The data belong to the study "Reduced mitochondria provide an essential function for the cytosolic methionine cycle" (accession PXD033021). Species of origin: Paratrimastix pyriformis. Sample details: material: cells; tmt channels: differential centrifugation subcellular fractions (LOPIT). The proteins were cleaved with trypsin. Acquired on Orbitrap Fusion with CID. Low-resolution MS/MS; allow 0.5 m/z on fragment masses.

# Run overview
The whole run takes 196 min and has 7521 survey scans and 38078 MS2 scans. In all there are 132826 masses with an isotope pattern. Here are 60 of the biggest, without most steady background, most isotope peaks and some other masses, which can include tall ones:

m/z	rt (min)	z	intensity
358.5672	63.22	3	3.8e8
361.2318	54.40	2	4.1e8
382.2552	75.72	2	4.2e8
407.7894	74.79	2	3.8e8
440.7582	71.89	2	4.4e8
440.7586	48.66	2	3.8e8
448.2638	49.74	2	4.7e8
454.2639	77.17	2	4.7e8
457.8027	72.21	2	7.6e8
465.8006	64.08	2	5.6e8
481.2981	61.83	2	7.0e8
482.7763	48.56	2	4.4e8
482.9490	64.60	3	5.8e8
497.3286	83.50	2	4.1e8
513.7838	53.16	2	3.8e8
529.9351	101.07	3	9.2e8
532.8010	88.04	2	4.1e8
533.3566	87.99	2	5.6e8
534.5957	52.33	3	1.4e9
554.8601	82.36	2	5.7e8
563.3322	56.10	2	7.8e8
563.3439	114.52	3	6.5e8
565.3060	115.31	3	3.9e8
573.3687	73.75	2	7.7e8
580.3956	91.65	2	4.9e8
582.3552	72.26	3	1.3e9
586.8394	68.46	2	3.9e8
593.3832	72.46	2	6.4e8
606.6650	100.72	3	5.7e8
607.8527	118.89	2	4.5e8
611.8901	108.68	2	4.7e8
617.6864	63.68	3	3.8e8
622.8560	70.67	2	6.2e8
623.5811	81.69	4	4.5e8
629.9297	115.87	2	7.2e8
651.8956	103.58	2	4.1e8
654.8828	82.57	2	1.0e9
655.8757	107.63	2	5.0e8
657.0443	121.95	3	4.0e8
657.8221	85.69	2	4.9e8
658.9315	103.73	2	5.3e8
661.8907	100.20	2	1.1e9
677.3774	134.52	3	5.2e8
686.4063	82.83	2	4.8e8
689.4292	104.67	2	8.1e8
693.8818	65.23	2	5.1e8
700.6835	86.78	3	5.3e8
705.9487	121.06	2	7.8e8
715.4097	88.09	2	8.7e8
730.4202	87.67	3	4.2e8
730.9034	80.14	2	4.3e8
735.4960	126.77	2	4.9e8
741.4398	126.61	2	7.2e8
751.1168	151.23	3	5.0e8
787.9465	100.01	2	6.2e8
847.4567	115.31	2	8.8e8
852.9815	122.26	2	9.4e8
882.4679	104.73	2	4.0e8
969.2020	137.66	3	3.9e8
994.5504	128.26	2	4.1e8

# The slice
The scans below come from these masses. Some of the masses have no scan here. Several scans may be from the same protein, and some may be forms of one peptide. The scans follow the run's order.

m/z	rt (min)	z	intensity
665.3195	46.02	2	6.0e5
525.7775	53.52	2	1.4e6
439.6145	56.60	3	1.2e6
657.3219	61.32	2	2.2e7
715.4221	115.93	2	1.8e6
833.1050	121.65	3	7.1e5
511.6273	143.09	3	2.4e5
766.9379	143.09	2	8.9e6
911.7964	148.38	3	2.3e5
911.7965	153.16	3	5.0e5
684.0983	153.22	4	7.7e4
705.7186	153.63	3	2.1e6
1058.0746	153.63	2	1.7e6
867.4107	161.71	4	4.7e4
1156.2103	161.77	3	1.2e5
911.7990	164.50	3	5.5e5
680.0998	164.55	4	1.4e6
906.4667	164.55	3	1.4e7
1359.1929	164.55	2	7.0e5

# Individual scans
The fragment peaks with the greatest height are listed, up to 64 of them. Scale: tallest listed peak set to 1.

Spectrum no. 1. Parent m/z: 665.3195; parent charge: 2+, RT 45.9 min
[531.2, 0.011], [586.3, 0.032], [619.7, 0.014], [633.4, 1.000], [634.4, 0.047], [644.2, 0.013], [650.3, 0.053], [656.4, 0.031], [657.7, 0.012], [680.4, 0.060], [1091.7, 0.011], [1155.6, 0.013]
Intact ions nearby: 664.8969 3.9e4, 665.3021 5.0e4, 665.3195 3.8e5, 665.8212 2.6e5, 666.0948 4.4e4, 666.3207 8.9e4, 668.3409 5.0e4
Matched peaks: 680.4 [y5], 650.3 [b4], 1155.6 [b8], 633.4 [b4-NH3], 656.4 [parent-H2O++], 634.4 [b4-NH3 isotope]
Putative IDs:
1) (tmt)-AM(ox)SDQTFER, 80%
2) something unlisted, 20%
From: Glutamine synthetase (PAPYR_6825, A0ABQ8UJ02), if the peptide is right

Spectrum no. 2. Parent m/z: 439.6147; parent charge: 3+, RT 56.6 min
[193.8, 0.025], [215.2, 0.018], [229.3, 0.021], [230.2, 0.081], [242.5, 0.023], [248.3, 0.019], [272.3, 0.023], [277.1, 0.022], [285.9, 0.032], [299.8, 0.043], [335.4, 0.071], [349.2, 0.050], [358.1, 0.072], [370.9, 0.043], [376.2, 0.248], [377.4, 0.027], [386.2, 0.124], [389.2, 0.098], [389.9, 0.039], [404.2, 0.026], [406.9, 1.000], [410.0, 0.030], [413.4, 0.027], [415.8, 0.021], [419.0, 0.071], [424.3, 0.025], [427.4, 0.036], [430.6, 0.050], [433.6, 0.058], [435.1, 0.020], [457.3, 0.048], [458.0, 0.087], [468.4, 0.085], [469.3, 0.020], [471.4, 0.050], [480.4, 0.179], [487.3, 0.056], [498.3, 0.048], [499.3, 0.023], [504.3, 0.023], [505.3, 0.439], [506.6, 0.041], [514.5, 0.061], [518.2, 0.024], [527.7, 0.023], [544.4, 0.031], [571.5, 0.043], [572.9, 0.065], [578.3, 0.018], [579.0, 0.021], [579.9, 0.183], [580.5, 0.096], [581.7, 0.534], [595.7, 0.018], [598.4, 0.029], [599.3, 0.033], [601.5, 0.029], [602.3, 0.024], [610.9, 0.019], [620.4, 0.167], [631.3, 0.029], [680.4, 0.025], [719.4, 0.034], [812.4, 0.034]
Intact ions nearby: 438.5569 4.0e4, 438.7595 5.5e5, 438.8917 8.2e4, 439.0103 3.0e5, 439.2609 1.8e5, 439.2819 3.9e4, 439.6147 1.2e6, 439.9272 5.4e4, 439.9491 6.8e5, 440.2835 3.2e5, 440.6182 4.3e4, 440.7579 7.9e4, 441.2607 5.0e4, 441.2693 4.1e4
Matched peaks: 376.2 [y1], 505.3 [y2], 620.4 [y3], 719.4 [y4], 386.2 [b1], 598.4 [b3], 812.4 [b5], 406.9 [b5++], 468.4 [b2-NH3], 580.5 [b3-H2O], 469.3 [b2-NH3 isotope]
Putative IDs:
1) (tmt)-RVLVDEK(tmt), 80%
2) something unlisted, 20%
From: rRNA metabolism protein (PAPYR_4666, A0ABQ8UPC4), if the peptide is right

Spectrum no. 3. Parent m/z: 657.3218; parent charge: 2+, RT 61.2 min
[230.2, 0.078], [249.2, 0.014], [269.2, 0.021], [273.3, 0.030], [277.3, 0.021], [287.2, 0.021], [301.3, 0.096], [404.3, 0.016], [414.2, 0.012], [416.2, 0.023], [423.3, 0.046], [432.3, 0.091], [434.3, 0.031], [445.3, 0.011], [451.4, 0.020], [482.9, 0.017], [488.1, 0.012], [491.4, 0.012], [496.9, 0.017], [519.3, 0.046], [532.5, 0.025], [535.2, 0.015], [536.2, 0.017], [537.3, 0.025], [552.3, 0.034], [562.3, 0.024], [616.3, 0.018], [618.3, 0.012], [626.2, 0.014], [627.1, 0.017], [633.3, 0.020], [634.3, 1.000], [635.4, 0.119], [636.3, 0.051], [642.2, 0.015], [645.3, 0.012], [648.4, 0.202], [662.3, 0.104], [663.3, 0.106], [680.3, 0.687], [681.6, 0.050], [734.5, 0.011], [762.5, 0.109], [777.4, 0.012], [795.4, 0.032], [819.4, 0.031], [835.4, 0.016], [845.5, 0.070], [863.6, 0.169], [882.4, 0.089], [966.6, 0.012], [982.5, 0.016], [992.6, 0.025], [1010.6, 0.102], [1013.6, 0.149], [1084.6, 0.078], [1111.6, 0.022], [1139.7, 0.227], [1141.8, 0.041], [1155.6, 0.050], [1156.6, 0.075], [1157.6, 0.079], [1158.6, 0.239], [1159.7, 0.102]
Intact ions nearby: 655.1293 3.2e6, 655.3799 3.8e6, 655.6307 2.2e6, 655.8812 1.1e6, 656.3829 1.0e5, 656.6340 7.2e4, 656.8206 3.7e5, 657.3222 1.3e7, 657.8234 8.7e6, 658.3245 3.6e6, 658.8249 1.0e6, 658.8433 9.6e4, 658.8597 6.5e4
Matched peaks: 451.4 [y3], 552.3 [y4], 680.3 [y5], 795.4 [y6], 882.4 [y7], 1013.6 [y8], 301.3 [b1], 432.3 [b2], 519.3 [b3], 634.3 [b4], 762.5 [b5], 863.6 [b6], 1010.6 [b7], 1139.7 [b8], 287.2 [y2-NH3], 434.3 [y3-NH3], 662.3 [y5-H2O], 663.3 [y5-NH3], 845.5 [b6-H2O], 992.6 [b7-H2O], 273.3 [a1], 1111.6 [a8], 648.4 [parent-H2O++], 635.4 [b4 isotope]
Putative IDs:
1) (tmt)-AMSDQTFER, 99%
From: Glutamine synthetase (PAPYR_6825, A0ABQ8UJ02)

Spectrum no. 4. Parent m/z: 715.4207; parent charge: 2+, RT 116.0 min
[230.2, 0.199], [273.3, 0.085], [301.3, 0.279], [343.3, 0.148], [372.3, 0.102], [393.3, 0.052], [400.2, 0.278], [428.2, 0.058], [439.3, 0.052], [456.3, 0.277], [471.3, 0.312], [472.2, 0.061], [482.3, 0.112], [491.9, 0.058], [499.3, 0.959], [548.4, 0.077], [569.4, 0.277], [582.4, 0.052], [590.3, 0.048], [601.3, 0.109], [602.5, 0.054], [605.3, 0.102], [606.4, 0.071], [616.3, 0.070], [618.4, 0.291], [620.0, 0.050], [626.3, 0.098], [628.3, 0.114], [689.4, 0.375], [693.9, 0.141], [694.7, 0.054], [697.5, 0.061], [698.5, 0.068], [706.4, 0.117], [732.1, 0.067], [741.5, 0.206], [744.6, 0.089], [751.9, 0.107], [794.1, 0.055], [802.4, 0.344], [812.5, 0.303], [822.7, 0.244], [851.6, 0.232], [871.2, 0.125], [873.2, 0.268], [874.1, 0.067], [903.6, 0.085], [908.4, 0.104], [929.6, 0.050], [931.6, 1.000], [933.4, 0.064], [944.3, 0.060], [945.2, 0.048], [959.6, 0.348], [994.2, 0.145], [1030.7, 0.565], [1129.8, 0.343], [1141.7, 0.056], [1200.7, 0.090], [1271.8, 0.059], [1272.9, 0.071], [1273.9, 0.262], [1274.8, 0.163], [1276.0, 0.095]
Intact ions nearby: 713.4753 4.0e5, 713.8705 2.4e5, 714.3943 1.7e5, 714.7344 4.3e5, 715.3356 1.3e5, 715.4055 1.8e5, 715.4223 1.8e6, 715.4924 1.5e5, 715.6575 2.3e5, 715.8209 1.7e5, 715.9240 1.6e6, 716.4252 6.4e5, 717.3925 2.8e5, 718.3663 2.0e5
Matched peaks: 499.3 [y5], 628.3 [y6], 741.5 [y7], 812.5 [y8], 959.6 [y9], 1030.7 [y10], 1129.8 [y11], 301.3 [b1], 400.2 [b2], 471.3 [b3], 618.4 [b4], 689.4 [b5], 802.4 [b6], 931.6 [b7], 1141.7 [b9], 482.3 [y5-NH3], 273.3 [a1], 372.3 [a2], 590.3 [a4], 903.6 [a7], 706.4 [parent-H2O++], 472.2 [b3 isotope]
Putative IDs:
1) (tmt)-AVAFALEPIGGR, 99%
From: R3H domain protein (PAPYR_5680, A0ABQ8UMC2)

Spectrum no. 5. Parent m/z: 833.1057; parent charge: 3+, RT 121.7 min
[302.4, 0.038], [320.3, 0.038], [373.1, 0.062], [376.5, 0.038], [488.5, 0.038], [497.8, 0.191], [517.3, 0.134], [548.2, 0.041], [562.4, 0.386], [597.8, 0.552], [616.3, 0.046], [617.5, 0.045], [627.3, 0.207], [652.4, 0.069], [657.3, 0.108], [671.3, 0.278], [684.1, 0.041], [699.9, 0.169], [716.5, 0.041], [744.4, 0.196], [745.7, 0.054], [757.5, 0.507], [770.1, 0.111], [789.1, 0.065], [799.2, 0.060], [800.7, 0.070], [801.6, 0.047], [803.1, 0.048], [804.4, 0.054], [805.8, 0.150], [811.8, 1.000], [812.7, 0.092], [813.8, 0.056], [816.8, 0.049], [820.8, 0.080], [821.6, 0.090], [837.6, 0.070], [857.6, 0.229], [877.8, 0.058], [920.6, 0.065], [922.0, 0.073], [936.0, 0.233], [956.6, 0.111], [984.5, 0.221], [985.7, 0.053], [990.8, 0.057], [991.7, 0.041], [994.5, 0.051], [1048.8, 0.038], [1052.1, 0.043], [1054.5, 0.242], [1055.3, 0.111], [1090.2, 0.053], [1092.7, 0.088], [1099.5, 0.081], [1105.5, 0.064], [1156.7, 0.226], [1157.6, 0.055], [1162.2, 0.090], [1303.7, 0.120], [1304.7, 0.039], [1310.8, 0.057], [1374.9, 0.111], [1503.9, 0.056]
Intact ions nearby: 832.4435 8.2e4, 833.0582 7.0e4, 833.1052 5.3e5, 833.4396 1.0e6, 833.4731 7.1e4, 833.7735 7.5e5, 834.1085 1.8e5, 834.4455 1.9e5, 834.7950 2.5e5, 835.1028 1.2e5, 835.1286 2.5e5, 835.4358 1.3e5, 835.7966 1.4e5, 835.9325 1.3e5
Matched peaks: 627.3 [y5], 837.6 [y7], 1099.5 [y9], 1156.7 [y10], 1303.7 [y11], 652.4 [y11++], 1374.9 [y12], 1503.9 [y13], 1048.8 [y18++], 517.3 [b3], 616.3 [b4], 744.4 [b5], 857.6 [b6], 994.5 [b7], 497.8 [b7++], 562.4 [b8++], 597.8 [b9++], 671.3 [b10++], 699.9 [b11++], 757.5 [b12++], 936.0 [b15++], 1162.2 [b19++], 811.8 [y14-H2O++], 1090.2 [y19-H2O++], 716.5 [a5], 984.5 [y8 or b16++], 1157.6 [y10 isotope], 1304.7 [y11 isotope]
Putative IDs:
1) (tmt)-ATDVQIHEAFGDM(ox)PLPEILR, 99%
From: rRNA metabolism protein (PAPYR_4666, A0ABQ8UPC4)

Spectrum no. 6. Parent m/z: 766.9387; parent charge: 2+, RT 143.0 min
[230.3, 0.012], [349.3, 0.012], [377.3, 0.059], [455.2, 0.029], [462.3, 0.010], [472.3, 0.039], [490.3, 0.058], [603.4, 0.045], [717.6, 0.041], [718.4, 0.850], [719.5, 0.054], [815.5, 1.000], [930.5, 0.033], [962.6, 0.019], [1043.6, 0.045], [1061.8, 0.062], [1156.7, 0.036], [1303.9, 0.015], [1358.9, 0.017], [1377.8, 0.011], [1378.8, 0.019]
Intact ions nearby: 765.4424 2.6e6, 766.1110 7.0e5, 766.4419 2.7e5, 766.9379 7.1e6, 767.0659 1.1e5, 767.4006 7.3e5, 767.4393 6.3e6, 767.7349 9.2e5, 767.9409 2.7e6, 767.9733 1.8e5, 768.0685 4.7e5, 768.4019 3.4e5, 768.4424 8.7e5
Matched peaks: 718.4 [y6], 815.5 [y7], 930.5 [y8], 1156.7 [y10], 377.3 [b1], 490.3 [b2], 603.4 [b3], 962.6 [b6], 1061.8 [b7], 1358.9 [b10], 455.2 [y4-NH3], 349.3 [a1], 462.3 [a2], 719.5 [y6 isotope]
Putative IDs:
1) (tmt)-FIIDPFVPAER, 99%
From: rRNA metabolism protein (PAPYR_4666, A0ABQ8UPC4)

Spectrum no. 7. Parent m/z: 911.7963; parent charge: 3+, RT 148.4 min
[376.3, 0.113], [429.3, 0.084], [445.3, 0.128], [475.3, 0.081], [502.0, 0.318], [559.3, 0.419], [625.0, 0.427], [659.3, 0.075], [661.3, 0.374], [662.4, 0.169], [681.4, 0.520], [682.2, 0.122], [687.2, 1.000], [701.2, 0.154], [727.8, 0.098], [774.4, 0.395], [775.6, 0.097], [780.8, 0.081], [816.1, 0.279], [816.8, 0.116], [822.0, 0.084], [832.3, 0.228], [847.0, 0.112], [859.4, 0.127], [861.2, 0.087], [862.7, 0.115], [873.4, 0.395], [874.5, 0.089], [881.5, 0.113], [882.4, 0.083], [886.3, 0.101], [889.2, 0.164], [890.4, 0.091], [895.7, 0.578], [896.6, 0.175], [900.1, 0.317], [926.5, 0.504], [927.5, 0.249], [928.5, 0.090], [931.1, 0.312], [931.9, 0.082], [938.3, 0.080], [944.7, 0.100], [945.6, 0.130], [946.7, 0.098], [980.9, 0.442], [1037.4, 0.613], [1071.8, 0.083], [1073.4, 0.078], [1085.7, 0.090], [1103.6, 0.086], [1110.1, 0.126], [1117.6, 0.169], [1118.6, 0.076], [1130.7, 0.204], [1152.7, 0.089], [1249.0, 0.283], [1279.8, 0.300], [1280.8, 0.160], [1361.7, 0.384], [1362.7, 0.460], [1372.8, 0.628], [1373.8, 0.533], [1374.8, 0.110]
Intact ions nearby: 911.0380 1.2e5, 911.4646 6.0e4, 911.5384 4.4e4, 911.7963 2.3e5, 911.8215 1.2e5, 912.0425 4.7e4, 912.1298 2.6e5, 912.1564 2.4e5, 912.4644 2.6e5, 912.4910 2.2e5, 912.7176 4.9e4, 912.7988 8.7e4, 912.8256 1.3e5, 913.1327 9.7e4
Matched peaks: 926.5 [y8], 1073.4 [y9], 1372.8 [y12], 687.2 [y12++], 559.3 [b3], 832.3 [b6], 502.0 [b8++], 1117.6 [b9], 625.0 [b10++], 1361.7 [b11], 681.4 [b11++], 822.0 [b14-H2O++], 895.7 [b15-H2O++], 927.5 [y8 isotope], 1118.6 [b9 isotope], 1373.8 [y12 isotope]
Putative IDs:
1) (tmt)-EEAAAMGIDMLPTTM(ox)PEAIEVLR, 90%
From: Glutamine synthetase (PAPYR_6825, A0ABQ8UJ02)

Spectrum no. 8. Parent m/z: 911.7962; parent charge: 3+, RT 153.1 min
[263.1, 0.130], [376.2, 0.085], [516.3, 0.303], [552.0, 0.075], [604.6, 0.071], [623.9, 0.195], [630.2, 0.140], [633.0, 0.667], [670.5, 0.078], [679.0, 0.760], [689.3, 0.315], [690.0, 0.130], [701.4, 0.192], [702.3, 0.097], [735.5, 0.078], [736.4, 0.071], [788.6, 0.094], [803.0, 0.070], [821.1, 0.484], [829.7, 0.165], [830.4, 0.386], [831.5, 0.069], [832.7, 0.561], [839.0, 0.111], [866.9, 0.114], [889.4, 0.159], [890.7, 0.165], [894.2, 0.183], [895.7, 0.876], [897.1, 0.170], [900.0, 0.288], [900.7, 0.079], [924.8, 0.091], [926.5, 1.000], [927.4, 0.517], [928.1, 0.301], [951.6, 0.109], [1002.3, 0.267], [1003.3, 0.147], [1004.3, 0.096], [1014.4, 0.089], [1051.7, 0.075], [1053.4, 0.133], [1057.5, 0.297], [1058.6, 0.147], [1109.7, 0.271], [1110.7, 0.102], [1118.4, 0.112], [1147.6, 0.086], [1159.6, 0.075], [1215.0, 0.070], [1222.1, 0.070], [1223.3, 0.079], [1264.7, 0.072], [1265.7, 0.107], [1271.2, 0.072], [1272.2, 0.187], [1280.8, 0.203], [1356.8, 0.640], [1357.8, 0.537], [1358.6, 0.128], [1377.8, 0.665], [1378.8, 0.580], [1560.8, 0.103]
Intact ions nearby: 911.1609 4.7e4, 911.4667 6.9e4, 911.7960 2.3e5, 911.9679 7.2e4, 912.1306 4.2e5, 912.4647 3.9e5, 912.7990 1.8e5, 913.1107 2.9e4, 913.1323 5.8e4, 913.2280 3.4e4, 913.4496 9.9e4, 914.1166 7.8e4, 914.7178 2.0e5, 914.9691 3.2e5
Matched peaks: 516.3 [y4], 926.5 [y8], 1057.5 [y9], 1356.8 [y12], 679.0 [y12++], 735.5 [y13++], 951.6 [y17++], 701.4 [b5], 889.4 [b7], 1002.3 [b8], 1264.7 [b10], 633.0 [b10++], 1377.8 [b11], 689.3 [b11++], 788.6 [b13++], 839.0 [b14++], 1053.4 [b18++], 1109.7 [b19++], 895.7 [b15-H2O++], 1271.2 [b22-H2O++], 630.2 [b4 or y11++], 702.3 [b5 isotope], 927.4 [y8 isotope], 1003.3 [b8 isotope], 1058.6 [y9 isotope], 1357.8 [y12 isotope], 1378.8 [b11 isotope]
Putative IDs:
1) (tmt)-EEAAAMGIDM(ox)LPTTMPEAIEVLR, 95%
From: Glutamine synthetase (PAPYR_6825, A0ABQ8UJ02)

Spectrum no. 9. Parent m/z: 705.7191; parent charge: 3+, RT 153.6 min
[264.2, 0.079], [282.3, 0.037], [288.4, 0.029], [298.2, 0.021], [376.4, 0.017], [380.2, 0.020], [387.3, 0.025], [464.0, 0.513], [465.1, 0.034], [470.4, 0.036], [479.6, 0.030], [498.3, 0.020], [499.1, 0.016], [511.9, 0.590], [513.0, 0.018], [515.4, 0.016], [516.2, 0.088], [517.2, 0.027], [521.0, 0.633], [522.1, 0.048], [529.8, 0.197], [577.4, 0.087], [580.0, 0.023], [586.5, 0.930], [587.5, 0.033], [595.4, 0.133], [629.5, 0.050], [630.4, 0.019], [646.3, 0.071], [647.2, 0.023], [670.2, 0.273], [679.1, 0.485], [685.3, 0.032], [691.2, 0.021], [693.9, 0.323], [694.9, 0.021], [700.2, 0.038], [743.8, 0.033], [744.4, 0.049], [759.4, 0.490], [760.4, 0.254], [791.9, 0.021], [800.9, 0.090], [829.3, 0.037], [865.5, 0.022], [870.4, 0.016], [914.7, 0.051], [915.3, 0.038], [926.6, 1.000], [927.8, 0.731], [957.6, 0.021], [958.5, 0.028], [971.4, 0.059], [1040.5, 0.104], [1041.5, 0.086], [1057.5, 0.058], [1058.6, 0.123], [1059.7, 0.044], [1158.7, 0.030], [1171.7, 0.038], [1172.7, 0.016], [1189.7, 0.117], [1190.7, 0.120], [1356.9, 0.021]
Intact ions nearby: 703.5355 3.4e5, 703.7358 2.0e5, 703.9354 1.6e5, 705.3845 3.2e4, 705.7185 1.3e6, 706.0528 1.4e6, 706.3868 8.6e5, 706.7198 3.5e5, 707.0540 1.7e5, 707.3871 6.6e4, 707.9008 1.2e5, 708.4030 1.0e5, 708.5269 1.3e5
Relative to scan 8, the neutral mass is about 618.23 Da lighter. Shared peaks include scan 8's y4, y8, y9, y12 and y12++. Moved by the same mass: scan 8's b10 to 646.3 (b4 here), b11 to 759.4 (b5 here).
Matched peaks: 387.3 [y3], 516.2 [y4], 629.5 [y5], 829.3 [y7], 926.6 [y8], 464.0 [y8++], 1057.5 [y9], 1158.7 [y10], 580.0 [y10++], 1356.9 [y12], 679.1 [y12++], 515.4 [b3], 646.3 [b4], 759.4 [b5], 957.6 [b7], 1058.6 [b8], 1189.7 [b9], 595.4 [b9++], 521.0 [b8-H2O++], 586.5 [b9-H2O++], 529.8 [b8++ or y9++], 670.2 [y12-H2O++ or y12-NH3++], 800.9 [y14++ or b13++], 1040.5 [b8-H2O or y9-NH3], 517.2 [y4 isotope], 630.4 [y5 isotope], 647.2 [b4 isotope], 760.4 [b5 isotope], 1059.7 [b8 isotope]
Putative IDs:
1) (tmt)-GIDMLPTTMPEAIEVLR, 99%
From: Glutamine synthetase (PAPYR_6825, A0ABQ8UJ02)

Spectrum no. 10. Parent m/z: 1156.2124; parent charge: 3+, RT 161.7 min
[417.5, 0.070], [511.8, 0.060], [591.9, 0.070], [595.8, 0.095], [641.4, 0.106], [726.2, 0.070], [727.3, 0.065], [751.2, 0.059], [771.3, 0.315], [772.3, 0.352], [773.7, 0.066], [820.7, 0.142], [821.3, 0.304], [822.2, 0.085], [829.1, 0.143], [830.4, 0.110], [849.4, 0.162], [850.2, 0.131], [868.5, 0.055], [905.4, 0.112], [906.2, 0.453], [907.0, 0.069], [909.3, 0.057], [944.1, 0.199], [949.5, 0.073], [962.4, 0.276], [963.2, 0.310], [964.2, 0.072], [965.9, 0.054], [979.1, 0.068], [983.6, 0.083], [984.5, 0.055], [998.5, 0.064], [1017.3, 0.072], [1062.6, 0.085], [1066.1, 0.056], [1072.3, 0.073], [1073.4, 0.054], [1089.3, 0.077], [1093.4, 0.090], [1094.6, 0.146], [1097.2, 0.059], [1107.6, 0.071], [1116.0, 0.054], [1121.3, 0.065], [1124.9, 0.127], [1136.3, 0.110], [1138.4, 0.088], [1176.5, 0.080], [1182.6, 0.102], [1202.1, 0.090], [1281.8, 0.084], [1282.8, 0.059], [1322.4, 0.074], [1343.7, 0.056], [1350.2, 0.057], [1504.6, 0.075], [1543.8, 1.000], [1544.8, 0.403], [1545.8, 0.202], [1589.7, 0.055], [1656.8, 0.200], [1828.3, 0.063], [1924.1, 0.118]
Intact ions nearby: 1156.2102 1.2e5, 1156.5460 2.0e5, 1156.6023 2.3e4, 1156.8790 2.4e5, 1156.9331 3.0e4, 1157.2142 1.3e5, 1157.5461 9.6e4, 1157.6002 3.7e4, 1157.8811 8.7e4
Matched peaks: 983.6 [y8], 1543.8 [y13], 772.3 [y13++], 1656.8 [y14], 829.1 [y14++], 1093.4 [y19++], 1182.6 [b8], 1281.8 [b9], 641.4 [b9++], 771.3 [b11++], 821.3 [b12++], 849.4 [b13++], 906.2 [b14++], 1924.1 [b15], 962.4 [b15++], 1094.6 [y9-H2O], 984.5 [y8 isotope], 1282.8 [b9 isotope], 1544.8 [y13 isotope]
Putative IDs:
1) (tmt)-EQYTAEAC(cam)VMEVGIIPGNYESFMSDLQR, 90%
From: rRNA metabolism protein (PAPYR_4666, A0ABQ8UPC4)

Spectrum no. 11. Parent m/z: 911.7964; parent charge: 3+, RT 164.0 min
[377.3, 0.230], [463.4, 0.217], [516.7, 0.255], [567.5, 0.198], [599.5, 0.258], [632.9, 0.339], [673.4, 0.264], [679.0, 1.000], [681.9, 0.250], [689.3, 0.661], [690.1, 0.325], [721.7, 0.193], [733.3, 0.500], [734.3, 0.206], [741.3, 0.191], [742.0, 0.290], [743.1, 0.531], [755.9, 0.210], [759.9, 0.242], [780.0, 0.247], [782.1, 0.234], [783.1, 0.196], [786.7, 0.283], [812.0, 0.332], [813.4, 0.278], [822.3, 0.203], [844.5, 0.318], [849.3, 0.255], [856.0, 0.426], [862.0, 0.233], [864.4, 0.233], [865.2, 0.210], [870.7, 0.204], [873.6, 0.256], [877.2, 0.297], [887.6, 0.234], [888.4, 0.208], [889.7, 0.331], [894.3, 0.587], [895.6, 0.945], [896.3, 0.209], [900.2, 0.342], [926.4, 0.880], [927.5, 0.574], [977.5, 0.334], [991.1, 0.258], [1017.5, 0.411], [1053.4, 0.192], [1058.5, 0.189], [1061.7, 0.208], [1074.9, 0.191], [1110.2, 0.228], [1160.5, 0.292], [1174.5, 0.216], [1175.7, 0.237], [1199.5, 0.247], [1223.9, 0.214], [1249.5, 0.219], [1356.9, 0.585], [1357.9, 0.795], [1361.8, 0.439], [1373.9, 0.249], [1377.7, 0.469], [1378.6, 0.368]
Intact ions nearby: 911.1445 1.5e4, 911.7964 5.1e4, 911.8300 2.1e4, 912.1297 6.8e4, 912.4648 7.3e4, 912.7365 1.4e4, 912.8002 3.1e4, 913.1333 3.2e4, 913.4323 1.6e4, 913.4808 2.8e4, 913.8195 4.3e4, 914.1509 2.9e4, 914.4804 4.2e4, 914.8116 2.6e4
Matched peaks: 926.4 [y8], 1356.9 [y12], 679.0 [y12++], 1377.7 [b11], 689.3 [b11++], 1053.4 [b18++], 1174.5 [b20++], 1223.9 [b21++], 895.6 [b15-H2O++], 673.4 [a5], 1017.5 [b17++ or y18++], 927.5 [y8 isotope], 1378.6 [b11 isotope]
Putative IDs:
1) (tmt)-EEAAAM(ox)GIDMLPTTMPEAIEVLR, 45%
2) (tmt)-EEAAAMGIDM(ox)LPTTMPEAIEVLR, 10%
3) something unlisted, 45%
The site of the modification is ambiguous.
From: Glutamine synthetase (PAPYR_6825, A0ABQ8UJ02), if the peptide is right

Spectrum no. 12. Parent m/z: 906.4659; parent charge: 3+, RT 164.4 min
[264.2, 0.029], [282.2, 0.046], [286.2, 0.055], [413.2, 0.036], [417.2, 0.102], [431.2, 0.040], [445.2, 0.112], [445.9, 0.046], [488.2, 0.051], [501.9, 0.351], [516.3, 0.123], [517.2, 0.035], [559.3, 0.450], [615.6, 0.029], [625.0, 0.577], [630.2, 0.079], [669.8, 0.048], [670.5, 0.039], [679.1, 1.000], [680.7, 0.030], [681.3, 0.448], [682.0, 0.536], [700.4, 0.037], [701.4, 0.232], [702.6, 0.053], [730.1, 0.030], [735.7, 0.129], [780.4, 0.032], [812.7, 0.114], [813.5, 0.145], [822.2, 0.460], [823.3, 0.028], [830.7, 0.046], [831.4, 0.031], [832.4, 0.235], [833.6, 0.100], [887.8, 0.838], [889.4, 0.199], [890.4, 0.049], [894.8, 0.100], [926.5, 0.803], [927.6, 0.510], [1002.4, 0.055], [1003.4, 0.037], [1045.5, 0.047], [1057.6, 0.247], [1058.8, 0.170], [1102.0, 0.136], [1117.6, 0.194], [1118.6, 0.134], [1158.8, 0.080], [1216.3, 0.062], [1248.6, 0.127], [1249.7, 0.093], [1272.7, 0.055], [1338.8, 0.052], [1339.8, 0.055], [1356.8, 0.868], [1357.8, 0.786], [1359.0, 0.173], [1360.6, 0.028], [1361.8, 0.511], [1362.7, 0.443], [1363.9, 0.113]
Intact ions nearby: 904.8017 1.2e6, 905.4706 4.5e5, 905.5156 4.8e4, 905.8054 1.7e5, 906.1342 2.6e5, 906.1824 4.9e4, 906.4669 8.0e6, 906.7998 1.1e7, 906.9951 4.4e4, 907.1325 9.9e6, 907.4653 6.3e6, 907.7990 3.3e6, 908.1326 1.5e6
Compared with scan 8, this peptide measures about 15.99 Da lighter. Shared peaks include scan 8's b7, b8, y4, y8, y9, y12, y12++ and y13++. Moved by the same mass, divided by the ion's charge: scan 8's b10 to 1248.6, b10++ to 625.0, b11 to 1361.8, b11++ to 681.3, b13++ to 780.4.
Matched peaks: 516.3 [y4], 700.4 [y6], 926.5 [y8], 1057.6 [y9], 1356.8 [y12], 679.1 [y12++], 735.7 [y13++], 488.2 [b2], 559.3 [b3], 701.4 [b5], 832.4 [b6], 889.4 [b7], 445.2 [b7++], 1002.4 [b8], 501.9 [b8++], 1117.6 [b9], 1248.6 [b10], 625.0 [b10++], 1361.8 [b11], 681.3 [b11++], 730.1 [b12++], 780.4 [b13++], 1102.0 [b19++], 1338.8 [y12-H2O], 1339.8 [y12-NH3], 822.2 [b14-H2O++], 517.2 [y4 isotope], 833.6 [b6 isotope], 890.4 [b7 isotope], 927.6 [y8 isotope], 1003.4 [b8 isotope], 1118.6 [b9 isotope], 1249.7 [b10 isotope], 1357.8 [y12 isotope], 1362.7 [b11 isotope]
Putative IDs:
1) (tmt)-EEAAAMGIDMLPTTMPEAIEVLR, 99%
From: Glutamine synthetase (PAPYR_6825, A0ABQ8UJ02)

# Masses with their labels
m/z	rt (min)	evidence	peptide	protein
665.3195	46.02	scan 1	(tmt)-AM(ox)SDQTFER (uncertain)	Glutamine synthetase (A0ABQ8UJ02), if the peptide is right
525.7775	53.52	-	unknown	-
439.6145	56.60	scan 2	(tmt)-RVLVDEK(tmt) (uncertain)	rRNA metabolism protein (A0ABQ8UPC4), if the peptide is right
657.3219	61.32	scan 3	(tmt)-AMSDQTFER	Glutamine synthetase (A0ABQ8UJ02)
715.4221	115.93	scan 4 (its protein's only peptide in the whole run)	(tmt)-AVAFALEPIGGR	R3H domain protein (A0ABQ8UMC2) (rests on one peptide)
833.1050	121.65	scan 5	(tmt)-ATDVQIHEAFGDM(ox)PLPEILR	rRNA metabolism protein (A0ABQ8UPC4)
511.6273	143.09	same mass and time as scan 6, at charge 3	(tmt)-FIIDPFVPAER	rRNA metabolism protein (A0ABQ8UPC4)
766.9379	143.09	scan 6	(tmt)-FIIDPFVPAER	rRNA metabolism protein (A0ABQ8UPC4)
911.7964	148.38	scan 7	(tmt)-EEAAAMGIDMLPTTM(ox)PEAIEVLR	Glutamine synthetase (A0ABQ8UJ02)
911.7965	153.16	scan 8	(tmt)-EEAAAMGIDM(ox)LPTTMPEAIEVLR	Glutamine synthetase (A0ABQ8UJ02)
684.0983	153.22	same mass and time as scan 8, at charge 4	(tmt)-EEAAAMGIDM(ox)LPTTMPEAIEVLR	Glutamine synthetase (A0ABQ8UJ02)
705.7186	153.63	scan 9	(tmt)-GIDMLPTTMPEAIEVLR	Glutamine synthetase (A0ABQ8UJ02)
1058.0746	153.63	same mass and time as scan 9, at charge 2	(tmt)-GIDMLPTTMPEAIEVLR	Glutamine synthetase (A0ABQ8UJ02)
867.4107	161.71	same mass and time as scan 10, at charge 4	(tmt)-EQYTAEAC(cam)VMEVGIIPGNYESFMSDLQR	rRNA metabolism protein (A0ABQ8UPC4)
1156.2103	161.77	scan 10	(tmt)-EQYTAEAC(cam)VMEVGIIPGNYESFMSDLQR	rRNA metabolism protein (A0ABQ8UPC4)
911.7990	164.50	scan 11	(tmt)-EEAAAM(ox)GIDMLPTTMPEAIEVLR (only a guess)	Glutamine synthetase (A0ABQ8UJ02), if the peptide is right
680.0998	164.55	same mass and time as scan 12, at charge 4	(tmt)-EEAAAMGIDMLPTTMPEAIEVLR	Glutamine synthetase (A0ABQ8UJ02)
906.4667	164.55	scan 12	(tmt)-EEAAAMGIDMLPTTMPEAIEVLR	Glutamine synthetase (A0ABQ8UJ02)
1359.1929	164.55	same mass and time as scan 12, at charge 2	(tmt)-EEAAAMGIDMLPTTMPEAIEVLR	Glutamine synthetase (A0ABQ8UJ02)

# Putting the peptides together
- Scans 3, 7, 8, 9 and 12: 3 peptides of Glutamine synthetase (PAPYR_6825, A0ABQ8UJ02). These scans cover residues 287-295 and 379-401 of its 435 residues. Scans 1 and 11 may belong here too.
- Scans 5, 6 and 10: 3 peptides of rRNA metabolism protein (PAPYR_4666, A0ABQ8UPC4). These scans cover residues 94-113, 169-179 and 226-253 of its 1019 residues. Scan 2 may belong here too.